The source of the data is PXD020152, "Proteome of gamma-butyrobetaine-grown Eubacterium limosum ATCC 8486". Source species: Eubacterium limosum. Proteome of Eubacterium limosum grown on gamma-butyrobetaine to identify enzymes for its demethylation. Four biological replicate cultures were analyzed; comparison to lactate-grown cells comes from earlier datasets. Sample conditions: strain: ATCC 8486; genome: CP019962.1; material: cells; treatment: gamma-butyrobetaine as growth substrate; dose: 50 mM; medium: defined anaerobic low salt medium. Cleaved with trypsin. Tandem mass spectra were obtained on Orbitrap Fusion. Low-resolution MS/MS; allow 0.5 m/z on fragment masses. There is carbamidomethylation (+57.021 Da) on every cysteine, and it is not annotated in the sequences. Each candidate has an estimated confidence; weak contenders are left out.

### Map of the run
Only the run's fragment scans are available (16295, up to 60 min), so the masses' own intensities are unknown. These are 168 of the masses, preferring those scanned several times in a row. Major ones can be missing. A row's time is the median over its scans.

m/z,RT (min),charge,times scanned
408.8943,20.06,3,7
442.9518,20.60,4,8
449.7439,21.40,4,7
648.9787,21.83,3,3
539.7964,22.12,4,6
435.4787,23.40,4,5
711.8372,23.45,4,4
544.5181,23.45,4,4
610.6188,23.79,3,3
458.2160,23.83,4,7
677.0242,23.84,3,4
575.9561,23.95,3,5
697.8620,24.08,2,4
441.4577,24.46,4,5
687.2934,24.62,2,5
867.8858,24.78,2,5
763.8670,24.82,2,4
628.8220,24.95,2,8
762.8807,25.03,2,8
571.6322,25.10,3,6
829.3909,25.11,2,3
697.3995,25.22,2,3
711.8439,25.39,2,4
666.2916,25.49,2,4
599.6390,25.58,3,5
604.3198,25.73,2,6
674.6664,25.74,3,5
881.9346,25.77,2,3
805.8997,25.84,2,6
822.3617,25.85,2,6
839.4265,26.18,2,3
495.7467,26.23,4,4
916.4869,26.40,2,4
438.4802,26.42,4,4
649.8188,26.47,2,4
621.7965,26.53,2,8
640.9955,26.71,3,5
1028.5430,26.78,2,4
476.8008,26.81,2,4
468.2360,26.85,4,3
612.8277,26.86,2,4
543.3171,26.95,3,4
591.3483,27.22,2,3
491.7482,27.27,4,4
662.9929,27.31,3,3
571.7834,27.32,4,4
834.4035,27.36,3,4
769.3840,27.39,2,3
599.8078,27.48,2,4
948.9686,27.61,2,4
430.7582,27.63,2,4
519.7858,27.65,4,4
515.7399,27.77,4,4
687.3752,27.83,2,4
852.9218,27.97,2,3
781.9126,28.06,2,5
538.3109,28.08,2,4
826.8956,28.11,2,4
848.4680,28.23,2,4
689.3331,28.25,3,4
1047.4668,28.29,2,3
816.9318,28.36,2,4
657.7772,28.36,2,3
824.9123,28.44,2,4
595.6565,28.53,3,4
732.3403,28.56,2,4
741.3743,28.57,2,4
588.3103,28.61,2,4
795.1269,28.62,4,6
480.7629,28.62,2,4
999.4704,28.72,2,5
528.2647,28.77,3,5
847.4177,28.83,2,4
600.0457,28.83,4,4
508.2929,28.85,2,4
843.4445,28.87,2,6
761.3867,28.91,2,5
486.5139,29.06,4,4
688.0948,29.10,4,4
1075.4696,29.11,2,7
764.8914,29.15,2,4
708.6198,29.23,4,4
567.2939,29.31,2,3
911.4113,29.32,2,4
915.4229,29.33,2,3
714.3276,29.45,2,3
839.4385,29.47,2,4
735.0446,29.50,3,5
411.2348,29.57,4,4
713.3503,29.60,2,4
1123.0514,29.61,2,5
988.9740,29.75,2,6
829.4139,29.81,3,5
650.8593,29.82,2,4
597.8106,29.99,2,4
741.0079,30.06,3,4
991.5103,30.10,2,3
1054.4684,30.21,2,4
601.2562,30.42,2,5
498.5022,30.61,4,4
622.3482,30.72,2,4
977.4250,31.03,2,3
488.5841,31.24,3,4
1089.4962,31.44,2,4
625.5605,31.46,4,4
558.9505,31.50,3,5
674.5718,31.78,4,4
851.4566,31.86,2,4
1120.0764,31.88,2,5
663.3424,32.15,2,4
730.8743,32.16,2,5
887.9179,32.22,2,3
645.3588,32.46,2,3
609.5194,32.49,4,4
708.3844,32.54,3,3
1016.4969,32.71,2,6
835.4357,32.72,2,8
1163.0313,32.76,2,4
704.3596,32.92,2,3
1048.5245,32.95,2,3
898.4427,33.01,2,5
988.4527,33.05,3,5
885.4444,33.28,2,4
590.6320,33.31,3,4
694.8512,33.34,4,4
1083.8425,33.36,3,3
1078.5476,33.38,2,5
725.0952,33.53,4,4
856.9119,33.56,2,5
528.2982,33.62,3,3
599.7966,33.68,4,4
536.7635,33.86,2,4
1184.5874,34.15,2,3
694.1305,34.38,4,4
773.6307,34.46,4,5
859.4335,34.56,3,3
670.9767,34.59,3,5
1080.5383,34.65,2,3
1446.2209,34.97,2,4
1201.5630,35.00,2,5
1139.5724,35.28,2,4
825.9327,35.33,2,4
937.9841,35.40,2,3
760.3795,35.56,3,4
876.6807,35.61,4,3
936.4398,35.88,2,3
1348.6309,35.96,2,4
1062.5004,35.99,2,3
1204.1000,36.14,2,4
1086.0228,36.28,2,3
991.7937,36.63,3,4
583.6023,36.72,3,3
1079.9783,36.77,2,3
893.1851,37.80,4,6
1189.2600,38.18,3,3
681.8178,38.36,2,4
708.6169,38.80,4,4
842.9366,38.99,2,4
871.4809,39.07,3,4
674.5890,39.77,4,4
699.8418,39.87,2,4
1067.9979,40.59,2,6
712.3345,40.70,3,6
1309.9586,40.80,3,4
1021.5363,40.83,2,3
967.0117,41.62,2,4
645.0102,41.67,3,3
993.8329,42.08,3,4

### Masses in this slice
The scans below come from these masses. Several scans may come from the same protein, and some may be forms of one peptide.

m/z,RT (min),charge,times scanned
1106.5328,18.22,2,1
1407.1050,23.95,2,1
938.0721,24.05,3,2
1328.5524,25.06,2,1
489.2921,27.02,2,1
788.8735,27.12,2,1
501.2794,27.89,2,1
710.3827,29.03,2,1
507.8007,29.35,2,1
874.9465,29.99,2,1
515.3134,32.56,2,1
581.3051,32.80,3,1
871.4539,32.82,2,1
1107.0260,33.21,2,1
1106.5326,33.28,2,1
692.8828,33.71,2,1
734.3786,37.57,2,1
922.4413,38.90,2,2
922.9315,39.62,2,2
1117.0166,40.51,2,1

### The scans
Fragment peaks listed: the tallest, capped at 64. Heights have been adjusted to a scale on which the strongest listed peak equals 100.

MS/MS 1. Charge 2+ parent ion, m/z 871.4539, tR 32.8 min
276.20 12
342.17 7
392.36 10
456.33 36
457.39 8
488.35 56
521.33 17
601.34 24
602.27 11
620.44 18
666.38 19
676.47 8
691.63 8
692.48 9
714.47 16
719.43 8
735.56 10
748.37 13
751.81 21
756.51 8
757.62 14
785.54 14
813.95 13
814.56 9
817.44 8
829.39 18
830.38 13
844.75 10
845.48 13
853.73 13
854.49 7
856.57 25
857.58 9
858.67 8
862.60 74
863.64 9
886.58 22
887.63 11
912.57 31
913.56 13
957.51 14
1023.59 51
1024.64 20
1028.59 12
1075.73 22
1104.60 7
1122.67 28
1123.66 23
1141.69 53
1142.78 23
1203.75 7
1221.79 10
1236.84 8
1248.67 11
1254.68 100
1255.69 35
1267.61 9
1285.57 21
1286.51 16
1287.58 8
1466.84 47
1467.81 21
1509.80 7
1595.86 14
Assignments:
- y2 +EK, 276.20
- y4 +PD, 488.35
- y5 +L, 601.34
- y6 +I, 714.47
- y7 +A, 785.54
- y8 +T, 886.58
- y9 +H, 1023.59
- y10 +V, 1122.67
- y11 +V, 1221.79
- y13^2+ +YE, 757.62
- y14^2+ +L, 813.95
- b3 +DLY, 392.36
- b4 +E, 521.33
- b5 +V, 620.44
- b6 +V, 719.43
- b7 +H, 856.57
- b8 +T, 957.51
- b9 +A, 1028.59
- b10 +I, 1141.69
- b11 +L, 1254.68
- b13 +PD, 1466.84
- b14 +E, 1595.86
- y10-H2O, 1104.60
- y11-H2O, 1203.75
- b11-H2O, 1236.84
- precursor-H2O^2+, 862.60
- y5 M+1, 602.27
- b7 M+1, 857.58
- y8 M+1, 887.63
- y9 M+1, 1024.64
- b10 M+1, 1142.78
- b11 M+1, 1255.69
- b13 M+1, 1467.81
What it could be:
#1 DLYEVVHTAILPDEK 99%
From: Molybdenum cofactor biosynthesis protein (B2M23_19920, A0AAC9W510)

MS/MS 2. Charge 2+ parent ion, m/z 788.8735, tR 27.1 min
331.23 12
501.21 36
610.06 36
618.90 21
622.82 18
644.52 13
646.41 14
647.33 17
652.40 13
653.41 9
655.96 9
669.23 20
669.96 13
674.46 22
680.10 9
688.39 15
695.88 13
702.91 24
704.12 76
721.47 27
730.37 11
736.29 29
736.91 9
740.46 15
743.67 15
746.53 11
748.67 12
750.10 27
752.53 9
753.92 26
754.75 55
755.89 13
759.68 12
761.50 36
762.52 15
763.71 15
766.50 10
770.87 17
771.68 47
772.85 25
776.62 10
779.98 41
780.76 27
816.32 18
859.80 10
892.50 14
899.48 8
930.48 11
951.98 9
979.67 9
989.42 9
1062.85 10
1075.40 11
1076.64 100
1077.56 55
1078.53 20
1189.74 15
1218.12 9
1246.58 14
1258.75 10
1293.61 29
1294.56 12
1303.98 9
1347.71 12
Assignments:
- y6, 646.41
- y7 +D, 761.50
- y8 +M, 892.50
- y9 +S, 979.67
- y10 +P, 1076.64
- y11^2+ +C, 618.90
- y12 +G, 1293.61
- y12^2+, 647.33
- y13^2+ +L, 704.12
- b5, 501.21
- b8 +PSM, 816.32
- y11-H2O^2+, 610.06
- precursor-H2O^2+, 779.98
- y7 M+1, 762.52
- y10 M+1, 1077.56
- y12 M+1, 1294.56
What it could be:
#1 VALGCPSMDGEALEK 99%
From: Flavodoxin (B2M23_10150, A0AAC9W3B5)

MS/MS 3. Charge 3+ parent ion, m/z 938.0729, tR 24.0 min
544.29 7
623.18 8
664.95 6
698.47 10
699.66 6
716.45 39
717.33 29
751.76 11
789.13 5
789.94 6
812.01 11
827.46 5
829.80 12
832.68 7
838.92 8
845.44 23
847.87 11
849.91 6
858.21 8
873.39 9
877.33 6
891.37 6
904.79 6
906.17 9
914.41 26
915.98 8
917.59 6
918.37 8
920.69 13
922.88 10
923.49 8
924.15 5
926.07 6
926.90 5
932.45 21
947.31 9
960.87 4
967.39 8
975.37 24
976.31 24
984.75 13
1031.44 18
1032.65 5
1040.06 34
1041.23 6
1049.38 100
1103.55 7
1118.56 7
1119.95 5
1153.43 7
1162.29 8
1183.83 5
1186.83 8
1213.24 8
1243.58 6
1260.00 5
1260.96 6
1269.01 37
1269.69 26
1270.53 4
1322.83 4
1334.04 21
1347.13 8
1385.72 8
Assignments:
- y6, 716.45
- y7 +E, 845.44
- y8 +S, 932.45
- y9 +V, 1031.44
- y10 +S, 1118.56
- y14^2+, 789.94
- b8, 976.31
- b14^2+, 847.87
- b15^2+ +S, 891.37
- b17^2+ +VS, 984.75
- b18^2+ +E, 1049.38
- b22^2+, 1269.01
- b23^2+ +E, 1334.04
- y6-H2O, 698.47
- y7-H2O, 827.46
- y8-H2O, 914.41
- b14-H2O^2+, 838.92
- b17-H2O^2+, 975.37
- b18-H2O^2+, 1040.06
- y6-H2O M+1, 699.66
What it could be:
#1 REETEDDTEEETTESVSEPETIEK 90%
From: Preprotein translocase subunit YajC (yajC, A0AAC9QTP5)

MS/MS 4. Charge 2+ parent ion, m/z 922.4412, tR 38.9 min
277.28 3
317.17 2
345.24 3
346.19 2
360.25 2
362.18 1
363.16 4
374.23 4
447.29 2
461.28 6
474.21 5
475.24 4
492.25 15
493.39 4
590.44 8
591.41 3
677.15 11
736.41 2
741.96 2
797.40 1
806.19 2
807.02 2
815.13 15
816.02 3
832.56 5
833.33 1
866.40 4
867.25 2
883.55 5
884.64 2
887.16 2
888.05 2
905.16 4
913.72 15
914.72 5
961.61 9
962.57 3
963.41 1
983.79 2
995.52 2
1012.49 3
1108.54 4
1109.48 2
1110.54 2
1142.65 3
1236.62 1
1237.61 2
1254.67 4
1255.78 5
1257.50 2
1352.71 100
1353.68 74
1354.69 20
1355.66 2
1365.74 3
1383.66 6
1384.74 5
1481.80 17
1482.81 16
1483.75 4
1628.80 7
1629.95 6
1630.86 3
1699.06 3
Assignments:
- y3 +NLK, 374.23
- y4 +S, 461.28
- y5 +E, 590.44
- y7 +EI, 832.56
- y8 +E, 961.61
- y9 +F, 1108.54
- y10 +F, 1255.78
- y11 +P, 1352.71
- y11^2+, 677.15
- y12 +E, 1481.80
- y13 +F, 1628.80
- y13^2+, 815.13
- b3 +NTF, 363.16
- b4 +E, 492.25
- b6 +PF, 736.41
- b7 +F, 883.55
- b8 +E, 1012.49
- b10 +EI, 1254.67
- b11 +E, 1383.66
- b3-H2O, 345.24
- b4-H2O, 474.21
- b7-NH3, 866.40
- b10-H2O, 1236.62
- b11-H2O, 1365.74
- precursor-H2O^2+, 913.72
- b4 M+1, 493.39
- y5 M+1, 591.41
- b7-NH3 M+1, 867.25
- b7 M+1, 884.64
- y8 M+1, 962.57
- y9 M+1, 1109.48
- y11 M+1, 1353.68
- b11 M+1, 1384.74
- y12 M+1, 1482.81
- y13 M+1, 1629.95
What it could be:
#1 NTFEPFFEEIESNLK 99%
From: Flavodoxin (B2M23_10150, A0AAC9W3B5)

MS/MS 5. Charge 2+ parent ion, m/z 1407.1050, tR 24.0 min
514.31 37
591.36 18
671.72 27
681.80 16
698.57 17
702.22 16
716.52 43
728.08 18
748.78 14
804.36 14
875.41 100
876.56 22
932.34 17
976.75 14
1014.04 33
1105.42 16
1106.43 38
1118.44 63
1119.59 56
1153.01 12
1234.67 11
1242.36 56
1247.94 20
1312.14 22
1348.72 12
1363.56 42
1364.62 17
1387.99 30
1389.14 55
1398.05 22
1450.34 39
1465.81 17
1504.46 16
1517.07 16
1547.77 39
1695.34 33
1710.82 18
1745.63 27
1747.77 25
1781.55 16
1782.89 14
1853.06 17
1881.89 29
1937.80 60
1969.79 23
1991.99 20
Assignments:
- y6, 716.52
- y8 +SE, 932.34
- y10 +SV, 1118.44
- y11 +E, 1247.94
- y12 +T, 1348.72
- y17, 1937.80
- b7, 875.41
- b9 +TE, 1105.42
- b10 +E, 1234.67
- b11 +E, 1363.56
- b15, 1781.55
- b13-H2O, 1547.77
- b7 M+1, 876.56
- y10 M+1, 1119.59
- b11 M+1, 1364.62
What it could be:
#1 REETEDDTEEETTESVSEPETIEK selected as M+1 90%
From: Preprotein translocase subunit YajC (yajC, A0AAC9QTP5)

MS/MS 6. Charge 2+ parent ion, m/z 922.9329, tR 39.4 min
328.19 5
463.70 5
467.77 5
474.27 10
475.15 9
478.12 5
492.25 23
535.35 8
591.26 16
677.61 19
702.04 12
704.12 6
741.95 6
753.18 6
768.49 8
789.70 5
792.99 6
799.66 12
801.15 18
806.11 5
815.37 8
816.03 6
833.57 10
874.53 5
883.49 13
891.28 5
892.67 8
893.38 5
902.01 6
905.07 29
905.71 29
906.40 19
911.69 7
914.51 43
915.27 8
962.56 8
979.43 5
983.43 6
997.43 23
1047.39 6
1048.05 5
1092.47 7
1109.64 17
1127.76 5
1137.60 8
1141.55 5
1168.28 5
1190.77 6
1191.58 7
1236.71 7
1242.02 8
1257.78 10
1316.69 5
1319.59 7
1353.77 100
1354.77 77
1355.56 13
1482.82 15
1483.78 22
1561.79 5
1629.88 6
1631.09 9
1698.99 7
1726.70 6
Relative to scan 4, this peptide measures about 0.98 Da heavier. Shared peaks include that scan's b4, b7 and y11^2+.
Assignments:
- y5, 591.26
- y7 +EI, 833.57
- y8 +E, 962.56
- y9 +F, 1109.64
- y11 +PF, 1353.77
- y11^2+, 677.61
- y12 +E, 1482.82
- y12^2+, 741.95
- y13 +F, 1629.88
- b4, 492.25
- b7 +PFF, 883.49
- b9 +EE, 1141.55
- b14, 1698.99
- b4-H2O, 474.27
- b10-H2O, 1236.71
- y11 M+1, 1354.77
What it could be:
#1 NTFEPFFEEIESN(deam)LK 95%
From: Flavodoxin (B2M23_10150, A0AAC9W3B5)

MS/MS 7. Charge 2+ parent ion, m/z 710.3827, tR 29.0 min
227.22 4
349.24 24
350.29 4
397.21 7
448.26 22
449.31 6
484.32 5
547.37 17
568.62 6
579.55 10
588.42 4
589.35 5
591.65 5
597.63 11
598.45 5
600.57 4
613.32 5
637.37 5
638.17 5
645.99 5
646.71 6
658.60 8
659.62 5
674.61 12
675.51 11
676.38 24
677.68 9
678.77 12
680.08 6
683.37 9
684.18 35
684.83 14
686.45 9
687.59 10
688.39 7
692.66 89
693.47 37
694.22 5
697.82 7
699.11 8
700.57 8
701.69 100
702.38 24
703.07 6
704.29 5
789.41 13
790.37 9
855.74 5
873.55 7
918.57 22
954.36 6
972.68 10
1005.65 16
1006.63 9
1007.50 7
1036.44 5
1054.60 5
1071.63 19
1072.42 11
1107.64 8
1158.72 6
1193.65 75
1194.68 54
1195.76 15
Assignments:
- y3 +SDK, 349.24
- y4 +V, 448.26
- y5 +V, 547.37
- y6 +E, 676.38
- y7 +L, 789.41
- y8 +E, 918.57
- y9 +S, 1005.65
- y11 +ST, 1193.65
- y11^2+, 597.63
- b2 +LL, 227.22
- b8, 873.55
- b9 +V, 972.68
- b10 +V, 1071.63
- b11 +S, 1158.72
- b4-H2O, 397.21
- b5-H2O, 484.32
- b6-H2O, 613.32
- b10-NH3, 1054.60
- precursor-H2O^2+, 701.69
- y3 M+1, 350.29
- y4 M+1, 449.31
- y7 M+1, 790.37
- y9 M+1, 1006.63
- y11 M+1, 1194.68
What it could be:
#1 LLSTSELEVVSDK 99%
From: GTP diphosphokinase (B2M23_08820, A0AAC9W372)

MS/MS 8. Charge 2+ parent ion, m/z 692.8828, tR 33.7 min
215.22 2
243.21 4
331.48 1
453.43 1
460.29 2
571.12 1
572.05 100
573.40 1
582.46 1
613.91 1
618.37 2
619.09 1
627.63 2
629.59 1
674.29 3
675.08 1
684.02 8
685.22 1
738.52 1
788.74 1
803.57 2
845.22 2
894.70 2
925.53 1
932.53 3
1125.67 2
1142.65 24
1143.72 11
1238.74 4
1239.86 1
Assignments:
- y4, 460.29
- y5 +L, 573.40
- y7 +ET, 803.57
- y8 +E, 932.53
- y10 +PL, 1142.65
- y10^2+, 572.05
- b8, 925.53
- b11 +EAI, 1238.74
- a2, 215.22
- precursor-H2O^2+, 684.02
- y10 M+1, 1143.72
- b11 M+1, 1239.86
What it could be:
#1 IEPLEETLEAIK 99%
From: Putative gluconeogenesis factor (B2M23_13405, A0AAC9QVW4)

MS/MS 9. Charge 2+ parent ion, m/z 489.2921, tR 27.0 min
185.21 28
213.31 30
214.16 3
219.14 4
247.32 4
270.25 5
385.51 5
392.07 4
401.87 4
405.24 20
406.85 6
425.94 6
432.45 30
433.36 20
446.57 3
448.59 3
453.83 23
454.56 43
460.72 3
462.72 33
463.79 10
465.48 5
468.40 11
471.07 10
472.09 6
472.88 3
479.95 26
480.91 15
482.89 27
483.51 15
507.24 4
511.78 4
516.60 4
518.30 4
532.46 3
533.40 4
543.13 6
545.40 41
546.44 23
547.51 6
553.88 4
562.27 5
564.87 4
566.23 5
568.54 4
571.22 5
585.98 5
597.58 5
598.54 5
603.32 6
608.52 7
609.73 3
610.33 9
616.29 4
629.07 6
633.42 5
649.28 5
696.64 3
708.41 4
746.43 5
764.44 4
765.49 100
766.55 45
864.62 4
Assignments:
- y4, 432.45
- y5 +I, 545.40
- y6 +Y, 708.41
- y7 +G, 765.49
- y8 +V, 864.62
- b2 +IV, 213.31
- b3 +G, 270.25
- b5 +YI, 546.44
- a2, 185.21
- b5 M+1, 547.51
- y7 M+1, 766.55
What it could be:
#1 IVGYITVGR 99%
From: GTP diphosphokinase (B2M23_08820, A0AAC9W372)

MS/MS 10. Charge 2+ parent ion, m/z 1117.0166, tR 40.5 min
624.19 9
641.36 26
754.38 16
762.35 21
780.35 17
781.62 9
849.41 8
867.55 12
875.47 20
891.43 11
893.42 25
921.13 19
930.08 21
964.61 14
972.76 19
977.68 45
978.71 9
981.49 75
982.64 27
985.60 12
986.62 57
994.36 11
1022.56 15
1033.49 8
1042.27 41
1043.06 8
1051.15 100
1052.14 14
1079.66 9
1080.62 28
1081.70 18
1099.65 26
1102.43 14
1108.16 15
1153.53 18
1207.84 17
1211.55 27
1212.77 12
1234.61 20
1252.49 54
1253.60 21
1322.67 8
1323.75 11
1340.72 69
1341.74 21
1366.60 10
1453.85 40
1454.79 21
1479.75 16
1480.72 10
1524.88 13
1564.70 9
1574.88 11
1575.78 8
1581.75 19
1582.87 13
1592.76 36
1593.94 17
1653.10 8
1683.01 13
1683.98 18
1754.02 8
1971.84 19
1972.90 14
Assignments:
- y5, 641.36
- y6 +I, 754.38
- y7 +L, 867.55
- y8 +N, 981.49
- y9 +V, 1080.62
- y10 +M, 1211.55
- y11 +E, 1340.72
- y12 +I, 1453.85
- y13 +A, 1524.88
- y14 +G, 1581.75
- y15 +T, 1683.01
- y16 +A, 1754.02
- b8, 780.35
- b9 +I, 893.42
- b10 +E, 1022.56
- b11 +M, 1153.53
- b12 +V, 1252.49
- b13 +N, 1366.60
- b14 +L, 1479.75
- b15 +I, 1592.76
- b17^2+ +HE, 930.08
- b18 +I, 1971.84
- b18^2+, 986.62
- b19^2+ +E, 1051.15
- y7-H2O, 849.41
- y11-H2O, 1322.67
- b8-H2O, 762.35
- b9-H2O, 875.47
- b12-H2O, 1234.61
- b15-H2O, 1574.88
- b18-H2O^2+, 977.68
- a6 or y5-NH3, 624.19
- y14-NH3 or a15, 1564.70
- precursor-H2O^2+, 1108.16
- y8 M+1, 982.64
- y9 M+1, 1081.70
- b12 M+1, 1253.60
- y11 M+1, 1341.74
- y12 M+1, 1454.79
- b14 M+1, 1480.72
- b15-H2O M+1, 1575.78
- y14 M+1, 1582.87
- b15 M+1, 1593.94
- b18 M+1, 1972.90
What it could be:
#1 GFDCATGAIEMVNLIHEIEN 99%
From: 6,7-dimethyl-8-ribityllumazine synthase (ribH, A0AAC9QWF5)

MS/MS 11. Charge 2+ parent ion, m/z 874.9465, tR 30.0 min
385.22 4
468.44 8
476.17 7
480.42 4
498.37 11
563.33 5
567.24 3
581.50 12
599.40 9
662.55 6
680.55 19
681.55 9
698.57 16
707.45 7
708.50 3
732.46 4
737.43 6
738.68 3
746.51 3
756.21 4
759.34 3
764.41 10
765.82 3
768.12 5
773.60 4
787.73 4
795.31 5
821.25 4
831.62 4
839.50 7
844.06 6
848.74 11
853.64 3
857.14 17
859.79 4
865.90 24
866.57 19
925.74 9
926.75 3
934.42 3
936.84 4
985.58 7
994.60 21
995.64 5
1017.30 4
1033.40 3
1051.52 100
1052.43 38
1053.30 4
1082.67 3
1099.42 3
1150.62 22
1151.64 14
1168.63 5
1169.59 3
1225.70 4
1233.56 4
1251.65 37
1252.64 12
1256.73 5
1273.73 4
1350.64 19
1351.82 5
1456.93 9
Assignments:
- y5, 563.33
- y7 +GS, 707.45
- y8 +G, 764.41
- y10 +DD, 994.60
- y11 +G, 1051.52
- y12 +V, 1150.62
- y13 +T, 1251.65
- y14 +V, 1350.64
- y15^2+ +I, 732.46
- y16^2+ +A, 768.12
- b5, 498.37
- b6 +T, 599.40
- b7 +V, 698.57
- b10 +GDD, 985.58
- b14, 1273.73
- y8-H2O, 746.51
- y11-H2O, 1033.40
- y13-H2O, 1233.56
- b5-H2O, 480.42
- b6-H2O, 581.50
- b7-H2O, 680.55
- b8-H2O, 737.43
- b13-H2O, 1168.63
- precursor-H2O^2+, 865.90
- b7-H2O M+1, 681.55
- y7 M+1, 708.50
- y10 M+1, 995.64
- y11 M+1, 1052.43
- y12 M+1, 1151.64
- b13-H2O M+1, 1169.59
- y13 M+1, 1252.64
- y14 M+1, 1351.82
What it could be:
#1 LTAIVTVGDDGGSSGMLR 99%
From: Putative gluconeogenesis factor (B2M23_13405, A0AAC9QVW4)

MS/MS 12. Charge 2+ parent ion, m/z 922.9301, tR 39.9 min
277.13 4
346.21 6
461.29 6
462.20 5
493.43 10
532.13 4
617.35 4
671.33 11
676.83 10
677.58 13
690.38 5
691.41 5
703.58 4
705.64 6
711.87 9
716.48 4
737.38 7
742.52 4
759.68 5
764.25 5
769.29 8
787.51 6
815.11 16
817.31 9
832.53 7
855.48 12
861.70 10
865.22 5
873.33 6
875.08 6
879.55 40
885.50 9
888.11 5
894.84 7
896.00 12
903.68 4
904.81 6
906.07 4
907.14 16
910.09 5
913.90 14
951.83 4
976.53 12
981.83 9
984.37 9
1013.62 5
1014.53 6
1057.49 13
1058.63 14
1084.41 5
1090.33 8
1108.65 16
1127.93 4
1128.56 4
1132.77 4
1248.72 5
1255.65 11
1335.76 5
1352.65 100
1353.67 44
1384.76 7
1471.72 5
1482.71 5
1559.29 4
Relative to scan 4, the neutral mass is about 0.98 Da heavier. Recurring here: scan 4's y4, y7, y9, y11, y11^2+ and y13^2+.
Assignments:
- y4, 461.29
- y6 +IE, 703.58
- y7 +E, 832.53
- y9 +FE, 1108.65
- y11 +PF, 1352.65
- y11^2+, 676.83
- y13^2+ +FE, 815.11
- b4, 493.43
- b6 +PF, 737.38
- b8 +FE, 1013.62
- b11 +EIE, 1384.76
- b12 +S, 1471.72
- y11-NH3, 1335.76
- b3-H2O, 346.21
- b10 or y10, 1255.65
- precursor-H2O^2+, 913.90
- y11 M+1, 1353.67
What it could be:
#1 N(deam)TFEPFFEEIESNLK 95%
From: Flavodoxin (B2M23_10150, A0AAC9W3B5)

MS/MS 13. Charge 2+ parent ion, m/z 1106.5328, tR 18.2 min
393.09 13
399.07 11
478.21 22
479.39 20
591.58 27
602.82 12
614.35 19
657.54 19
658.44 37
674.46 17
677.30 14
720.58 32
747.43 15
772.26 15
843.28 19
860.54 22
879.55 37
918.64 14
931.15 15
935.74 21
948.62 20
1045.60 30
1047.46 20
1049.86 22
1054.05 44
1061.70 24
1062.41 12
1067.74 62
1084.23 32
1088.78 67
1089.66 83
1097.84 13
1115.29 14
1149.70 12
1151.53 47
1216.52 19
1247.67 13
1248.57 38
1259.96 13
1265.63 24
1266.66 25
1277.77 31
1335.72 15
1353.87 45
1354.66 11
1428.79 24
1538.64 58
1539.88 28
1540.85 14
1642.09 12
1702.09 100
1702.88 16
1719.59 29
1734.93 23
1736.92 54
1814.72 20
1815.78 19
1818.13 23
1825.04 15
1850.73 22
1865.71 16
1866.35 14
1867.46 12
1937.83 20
Assignments:
- y4, 478.21
- y5 +I, 591.58
- y6 +E, 720.58
- y8 +NT, 935.74
- y10 +SE, 1151.53
- y11 +N, 1265.63
- y12^2+ +S, 677.30
- y13 +W, 1538.64
- y14 +Y, 1702.09
- y15 +I, 1814.72
- y18^2+ +IAV, 1049.86
- b6, 674.46
- b7 +W, 860.54
- b9 +SN, 1061.70
- b11 +SE, 1277.77
- b15, 1734.93
- y8-NH3, 918.64
- y11-H2O, 1247.67
- y12-NH3, 1335.72
- b6-NH3, 657.54
- precursor-H2O^2+, 1097.84
- y15 M+1, 1815.78
What it could be:
#1 NIAVIYWSNSENTEIMAEK 99%
From: Flavodoxin (B2M23_10150, A0AAC9W3B5)

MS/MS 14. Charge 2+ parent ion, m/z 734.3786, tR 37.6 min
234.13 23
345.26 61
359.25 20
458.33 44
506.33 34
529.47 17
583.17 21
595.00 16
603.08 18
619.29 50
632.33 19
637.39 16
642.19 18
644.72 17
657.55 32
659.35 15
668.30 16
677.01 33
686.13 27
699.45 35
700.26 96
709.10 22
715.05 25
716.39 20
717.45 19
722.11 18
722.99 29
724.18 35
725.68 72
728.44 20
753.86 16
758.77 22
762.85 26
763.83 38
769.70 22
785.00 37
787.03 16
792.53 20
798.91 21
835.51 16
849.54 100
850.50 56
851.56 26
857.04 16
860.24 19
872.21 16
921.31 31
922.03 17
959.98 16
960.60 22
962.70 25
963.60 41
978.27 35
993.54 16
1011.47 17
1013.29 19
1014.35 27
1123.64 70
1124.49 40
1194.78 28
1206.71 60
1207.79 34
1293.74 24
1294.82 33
Assignments:
- y3 +AVR, 345.26
- y4 +I, 458.33
- y7 +YDL, 849.54
- y8 +I, 962.70
- y10 +DE, 1206.71
- b4, 506.33
- b5 +I, 619.29
- b9, 1123.64
- b11 +AV, 1293.74
- b3-H2O, 359.25
- b8-NH3, 993.54
- a2, 234.13
- precursor-H2O^2+, 725.68
- y7 M+1, 850.50
- b9 M+1, 1124.49
- y10 M+1, 1207.79
What it could be:
#1 NFDEIYDLIAVR 99%
From: GTP diphosphokinase (B2M23_08820, A0AAC9W372)

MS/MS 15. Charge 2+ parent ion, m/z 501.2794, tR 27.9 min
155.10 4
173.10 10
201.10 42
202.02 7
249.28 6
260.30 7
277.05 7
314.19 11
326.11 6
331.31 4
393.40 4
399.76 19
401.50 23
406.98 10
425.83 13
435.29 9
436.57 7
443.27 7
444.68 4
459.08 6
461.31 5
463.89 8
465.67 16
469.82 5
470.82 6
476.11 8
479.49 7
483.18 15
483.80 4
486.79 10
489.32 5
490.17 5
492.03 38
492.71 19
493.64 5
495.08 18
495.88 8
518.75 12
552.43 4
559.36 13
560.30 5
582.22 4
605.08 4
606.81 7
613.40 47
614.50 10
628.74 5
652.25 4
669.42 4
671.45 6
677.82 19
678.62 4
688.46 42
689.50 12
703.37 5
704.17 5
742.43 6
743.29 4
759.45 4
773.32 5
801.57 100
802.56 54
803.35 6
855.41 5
Assignments:
- y2 +LK, 260.30
- y3 +A, 331.31
- y5 +DL, 559.36
- y6 +E, 688.46
- y7 +L, 801.57
- y7^2+, 401.50
- b2 +AE, 201.10
- b3 +L, 314.19
- b4 +E, 443.27
- b7 +DLA, 742.43
- b8 +L, 855.41
- a2, 173.10
- precursor-H2O^2+, 492.03
- y5 M+1, 560.30
- y6 M+1, 689.50
- y7 M+1, 802.56
What it could be:
#1 AELEDLALK 99%
From: GTP diphosphokinase (B2M23_08820, A0AAC9W372)

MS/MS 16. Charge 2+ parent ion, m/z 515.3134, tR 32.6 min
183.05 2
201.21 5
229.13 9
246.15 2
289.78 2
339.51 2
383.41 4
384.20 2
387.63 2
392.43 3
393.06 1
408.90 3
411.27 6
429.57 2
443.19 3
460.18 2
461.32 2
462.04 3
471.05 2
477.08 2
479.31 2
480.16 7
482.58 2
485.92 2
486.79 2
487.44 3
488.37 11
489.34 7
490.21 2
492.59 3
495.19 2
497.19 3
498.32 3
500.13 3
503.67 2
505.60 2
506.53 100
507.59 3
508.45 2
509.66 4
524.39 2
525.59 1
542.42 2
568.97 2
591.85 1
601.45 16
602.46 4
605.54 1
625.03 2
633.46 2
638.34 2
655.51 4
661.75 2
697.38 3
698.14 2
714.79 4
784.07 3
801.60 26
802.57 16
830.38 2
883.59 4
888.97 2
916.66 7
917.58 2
Assignments:
- y2 +VK, 246.15
- y4 +EL, 488.37
- y5 +I, 601.45
- y7 +SL, 801.60
- y8 +D, 916.66
- b2 +ID, 229.13
- b5 +SLI, 542.42
- b8 +ELV, 883.59
- b4-H2O, 411.27
- a2, 201.21
- precursor-H2O^2+, 506.53
- y5 M+1, 602.46
- y7 M+1, 802.57
- y8 M+1, 917.58
What it could be:
#1 IDSLIELVK 99%
From: GTP diphosphokinase (B2M23_08820, A0AAC9W372)

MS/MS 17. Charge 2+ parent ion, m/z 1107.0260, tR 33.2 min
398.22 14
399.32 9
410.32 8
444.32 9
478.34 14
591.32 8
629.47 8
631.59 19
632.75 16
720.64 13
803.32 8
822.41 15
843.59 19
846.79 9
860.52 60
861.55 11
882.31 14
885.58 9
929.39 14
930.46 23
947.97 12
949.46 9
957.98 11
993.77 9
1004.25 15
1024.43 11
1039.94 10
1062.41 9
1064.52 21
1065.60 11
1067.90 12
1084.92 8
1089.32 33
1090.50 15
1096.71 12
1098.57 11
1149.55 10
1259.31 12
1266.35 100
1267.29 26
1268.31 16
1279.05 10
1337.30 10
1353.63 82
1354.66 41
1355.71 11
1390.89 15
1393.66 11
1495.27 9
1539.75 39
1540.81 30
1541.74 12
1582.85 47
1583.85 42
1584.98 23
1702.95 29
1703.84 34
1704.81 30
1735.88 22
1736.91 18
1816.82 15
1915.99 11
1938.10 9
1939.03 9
Compared with scan 13, the neutral mass is about 0.99 Da heavier. Shared peaks include that scan's b7, y4 and y5.
Assignments:
- y4, 478.34
- y5 +I, 591.32
- y9, 1064.52
- y12 +SN(deam)S, 1353.63
- y13 +W, 1539.75
- y16^2+ +VIY, 957.98
- y17^2+ +A, 993.77
- b4, 398.22
- b7 +IYW, 860.52
- b10 +SN(deam)S, 1149.55
- b15, 1735.88
- b8-NH3, 930.46
- b7 M+1, 861.55
- y9 M+1, 1065.60
- y12 M+1, 1354.66
- y13 M+1, 1540.81
- b15 M+1, 1736.91
What it could be:
#1 NIAVIYWSN(deam)SENTEIMAEK 98%
From: Flavodoxin (B2M23_10150, A0AAC9W3B5)

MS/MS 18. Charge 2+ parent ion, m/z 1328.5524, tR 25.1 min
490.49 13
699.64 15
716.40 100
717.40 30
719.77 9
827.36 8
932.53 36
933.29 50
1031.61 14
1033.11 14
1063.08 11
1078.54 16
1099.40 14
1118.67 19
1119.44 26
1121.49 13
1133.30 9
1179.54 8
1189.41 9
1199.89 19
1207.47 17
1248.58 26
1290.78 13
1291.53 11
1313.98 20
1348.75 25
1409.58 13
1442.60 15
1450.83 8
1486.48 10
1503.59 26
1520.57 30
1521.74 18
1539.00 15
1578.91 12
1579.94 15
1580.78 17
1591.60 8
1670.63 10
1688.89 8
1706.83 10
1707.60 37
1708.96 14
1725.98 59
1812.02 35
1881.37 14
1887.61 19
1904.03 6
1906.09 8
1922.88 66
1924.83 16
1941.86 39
Relative to scan 3, the neutral mass is about 156.11 Da lighter. Shared peaks include that scan's y6, y8, y9 and y10.
Assignments:
- y4, 490.49
- y6 +PE, 716.40
- y8 +SE, 932.53
- y9 +V, 1031.61
- y10 +S, 1118.67
- y12 +TE, 1348.75
- y14 +ET, 1578.91
- y21^2+, 1199.89
- b9, 1078.54
- b10 +E, 1207.47
- b12 +TT, 1409.58
- b10-H2O, 1189.41
- b13-H2O, 1520.57
- b17-H2O, 1922.88
- a10, 1179.54
- y6 M+1, 717.40
- b13-H2O M+1, 1521.74
What it could be:
#1 EETEDDTEEETTESVSEPETIEK 99%
From: Preprotein translocase subunit YajC (yajC, A0AAC9QTP5)

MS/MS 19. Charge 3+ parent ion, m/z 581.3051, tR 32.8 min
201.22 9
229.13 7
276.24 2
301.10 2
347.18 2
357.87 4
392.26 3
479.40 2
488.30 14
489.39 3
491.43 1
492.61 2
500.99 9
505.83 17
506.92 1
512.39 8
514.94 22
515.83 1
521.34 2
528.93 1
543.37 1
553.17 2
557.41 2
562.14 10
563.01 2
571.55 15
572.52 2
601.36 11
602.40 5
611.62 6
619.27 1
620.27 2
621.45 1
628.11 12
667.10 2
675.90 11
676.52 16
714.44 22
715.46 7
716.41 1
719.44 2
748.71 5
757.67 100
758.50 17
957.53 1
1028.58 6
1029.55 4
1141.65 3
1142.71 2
Same neutral mass as scan 1, in a different charge state and at about the same time. Recurring here: that scan's b8, b9, b10, y2, y4, y5, y6 and y13^2+.
Assignments:
- y2 +EK, 276.24
- y4 +PD, 488.30
- y5 +L, 601.36
- y6 +I, 714.44
- y6^2+, 357.87
- y9^2+ +HTA, 512.39
- y10^2+ +V, 562.14
- y11^2+ +V, 611.62
- y12^2+ +E, 675.90
- y13^2+ +Y, 757.67
- b2 +DL, 229.13
- b3 +Y, 392.26
- b5 +EV, 620.27
- b6 +V, 719.44
- b8 +HT, 957.53
- b8^2+, 479.40
- b9 +A, 1028.58
- b9^2+, 514.94
- b10 +I, 1141.65
- b10^2+, 571.55
- b11^2+ +L, 628.11
- b12^2+ +P, 676.52
- b9-H2O^2+, 505.83
- a2, 201.22
- y4 M+1, 489.39
- b5 M+1, 621.45
- y6 M+1, 715.46
- b9 M+1, 1029.55
- b10 M+1, 1142.71
What it could be:
#1 DLYEVVHTAILPDEK 99%
From: Molybdenum cofactor biosynthesis protein (B2M23_19920, A0AAC9W510)

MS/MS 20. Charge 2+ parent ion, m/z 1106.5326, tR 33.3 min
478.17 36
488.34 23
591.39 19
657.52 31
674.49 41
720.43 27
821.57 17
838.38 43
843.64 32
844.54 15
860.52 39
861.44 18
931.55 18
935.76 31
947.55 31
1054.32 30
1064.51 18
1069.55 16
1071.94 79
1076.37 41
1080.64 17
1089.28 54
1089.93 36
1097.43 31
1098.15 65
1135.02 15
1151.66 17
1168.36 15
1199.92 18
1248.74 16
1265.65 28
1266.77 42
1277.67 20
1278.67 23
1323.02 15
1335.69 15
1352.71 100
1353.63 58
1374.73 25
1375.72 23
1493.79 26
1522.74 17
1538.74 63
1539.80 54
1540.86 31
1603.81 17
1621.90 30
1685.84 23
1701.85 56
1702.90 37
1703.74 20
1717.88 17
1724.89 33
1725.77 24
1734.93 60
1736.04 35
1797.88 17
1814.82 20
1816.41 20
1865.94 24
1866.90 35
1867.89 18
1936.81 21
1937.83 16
The same precursor as scan 13, but 15 min later. Recurring here: that scan's y4, y5, y6, y10, y11, y13, y14 and y15.
Assignments:
- y4, 478.17
- y5 +I, 591.39
- y6 +E, 720.43
- y7 +T, 821.57
- y9 +EN, 1064.51
- y10 +S, 1151.66
- y11 +N, 1265.65
- y12 +S, 1352.71
- y13 +W, 1538.74
- y14 +Y, 1701.85
- y15 +I, 1814.82
- b6, 674.49
- b7 +W, 860.52
- b8 +S, 947.55
- b11 +NSE, 1277.67
- b14 +NTE, 1621.90
- b15 +I, 1734.93
- b16 +M, 1865.94
- y12-NH3, 1335.69
- y15-NH3, 1797.88
- b6-NH3, 657.52
- b12-NH3, 1374.73
- b14-H2O, 1603.81
- b15-NH3, 1717.88
- precursor-H2O^2+, 1097.43
- b7 M+1, 861.44
- y12 M+1, 1353.63
- b12-NH3 M+1, 1375.72
- y13 M+1, 1539.80
- y14 M+1, 1702.90
- b15 M+1, 1736.04
What it could be:
#1 NIAVIYWSNSENTEIMAEK 99%
From: Flavodoxin (B2M23_10150, A0AAC9W3B5)

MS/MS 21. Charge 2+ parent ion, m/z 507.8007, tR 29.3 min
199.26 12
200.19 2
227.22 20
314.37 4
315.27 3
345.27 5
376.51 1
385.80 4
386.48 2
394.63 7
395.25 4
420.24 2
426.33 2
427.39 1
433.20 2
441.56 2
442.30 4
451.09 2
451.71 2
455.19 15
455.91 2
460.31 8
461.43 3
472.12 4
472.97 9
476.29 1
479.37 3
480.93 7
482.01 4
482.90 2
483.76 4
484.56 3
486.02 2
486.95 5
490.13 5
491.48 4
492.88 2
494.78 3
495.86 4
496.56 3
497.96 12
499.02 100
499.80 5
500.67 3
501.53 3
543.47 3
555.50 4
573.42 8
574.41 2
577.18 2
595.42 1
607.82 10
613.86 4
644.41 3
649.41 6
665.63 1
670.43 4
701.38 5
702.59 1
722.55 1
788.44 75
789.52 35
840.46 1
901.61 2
Assignments:
- y3 +GLR, 345.27
- y4 +D, 460.31
- y5 +L, 573.42
- y6 +A, 644.41
- y7 +G, 701.38
- y8 +S, 788.44
- b2 +LL, 227.22
- b7, 670.43
- a2, 199.26
- precursor-H2O^2+, 499.02
- y5 M+1, 574.41
- y8 M+1, 789.52
What it could be:
#1 LLSGALDGLR 99%
From: 6,7-dimethyl-8-ribityllumazine synthase (ribH, A0AAC9QWF5)

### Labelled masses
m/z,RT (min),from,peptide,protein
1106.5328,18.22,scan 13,NIAVIYWSNSENTEIMAEK,Flavodoxin (A0AAC9W3B5)
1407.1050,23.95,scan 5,REETEDDTEEETTESVSEPETIEK selected as M+1,yajC
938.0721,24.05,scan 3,REETEDDTEEETTESVSEPETIEK,yajC
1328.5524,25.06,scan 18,EETEDDTEEETTESVSEPETIEK,yajC
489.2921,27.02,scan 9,IVGYITVGR,GTP diphosphokinase (A0AAC9W372)
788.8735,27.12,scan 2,VALGCPSMDGEALEK,Flavodoxin (A0AAC9W3B5)
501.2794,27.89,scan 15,AELEDLALK,GTP diphosphokinase (A0AAC9W372)
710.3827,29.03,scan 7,LLSTSELEVVSDK,GTP diphosphokinase (A0AAC9W372)
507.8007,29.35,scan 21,LLSGALDGLR,ribH
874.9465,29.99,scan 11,LTAIVTVGDDGGSSGMLR,Putative gluconeogenesis factor (A0AAC9QVW4)
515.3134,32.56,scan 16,IDSLIELVK,GTP diphosphokinase (A0AAC9W372)
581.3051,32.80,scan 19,DLYEVVHTAILPDEK,Molybdenum cofactor biosynthesis protein (A0AAC9W510)
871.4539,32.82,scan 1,DLYEVVHTAILPDEK,Molybdenum cofactor biosynthesis protein (A0AAC9W510)
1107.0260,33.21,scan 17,NIAVIYWSN(deam)SENTEIMAEK,Flavodoxin (A0AAC9W3B5)
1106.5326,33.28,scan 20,NIAVIYWSNSENTEIMAEK,Flavodoxin (A0AAC9W3B5)
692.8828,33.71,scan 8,IEPLEETLEAIK,Putative gluconeogenesis factor (A0AAC9QVW4)
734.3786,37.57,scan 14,NFDEIYDLIAVR,GTP diphosphokinase (A0AAC9W372)
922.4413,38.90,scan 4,NTFEPFFEEIESNLK,Flavodoxin (A0AAC9W3B5)
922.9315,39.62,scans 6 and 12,NTFEPFFEEIESN(deam)LK,Flavodoxin (A0AAC9W3B5)
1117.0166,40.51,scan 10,GFDCATGAIEMVNLIHEIEN,ribH

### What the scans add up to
- Scans 2, 4, 6, 12, 13, 17 and 20: 3 peptides of Flavodoxin (B2M23_10150, A0AAC9W3B5). These scans cover residues 9-27 and 58-87 of its 148 residues.
- Scans 3, 5 and 18: 2 peptides of Preprotein translocase subunit YajC (yajC, A0AAC9QTP5). These scans cover residues 88-111 of its 148 residues.
- Scans 7, 9, 14, 15 and 16: 5 peptides of GTP diphosphokinase (B2M23_08820, A0AAC9W372). These scans cover residues 10-18, 186-194, 259-270, 514-526 and 607-615 of its 725 residues.
- Scans 8 and 11: 2 peptides of Putative gluconeogenesis factor (B2M23_13405, A0AAC9QVW4). These scans cover residues 46-63 and 185-196 of its 338 residues.
- Scans 10 and 21: 2 peptides of 6,7-dimethyl-8-ribityllumazine synthase (ribH, A0AAC9QWF5). These scans cover residues 30-39 and 136-155 of its 155 residues.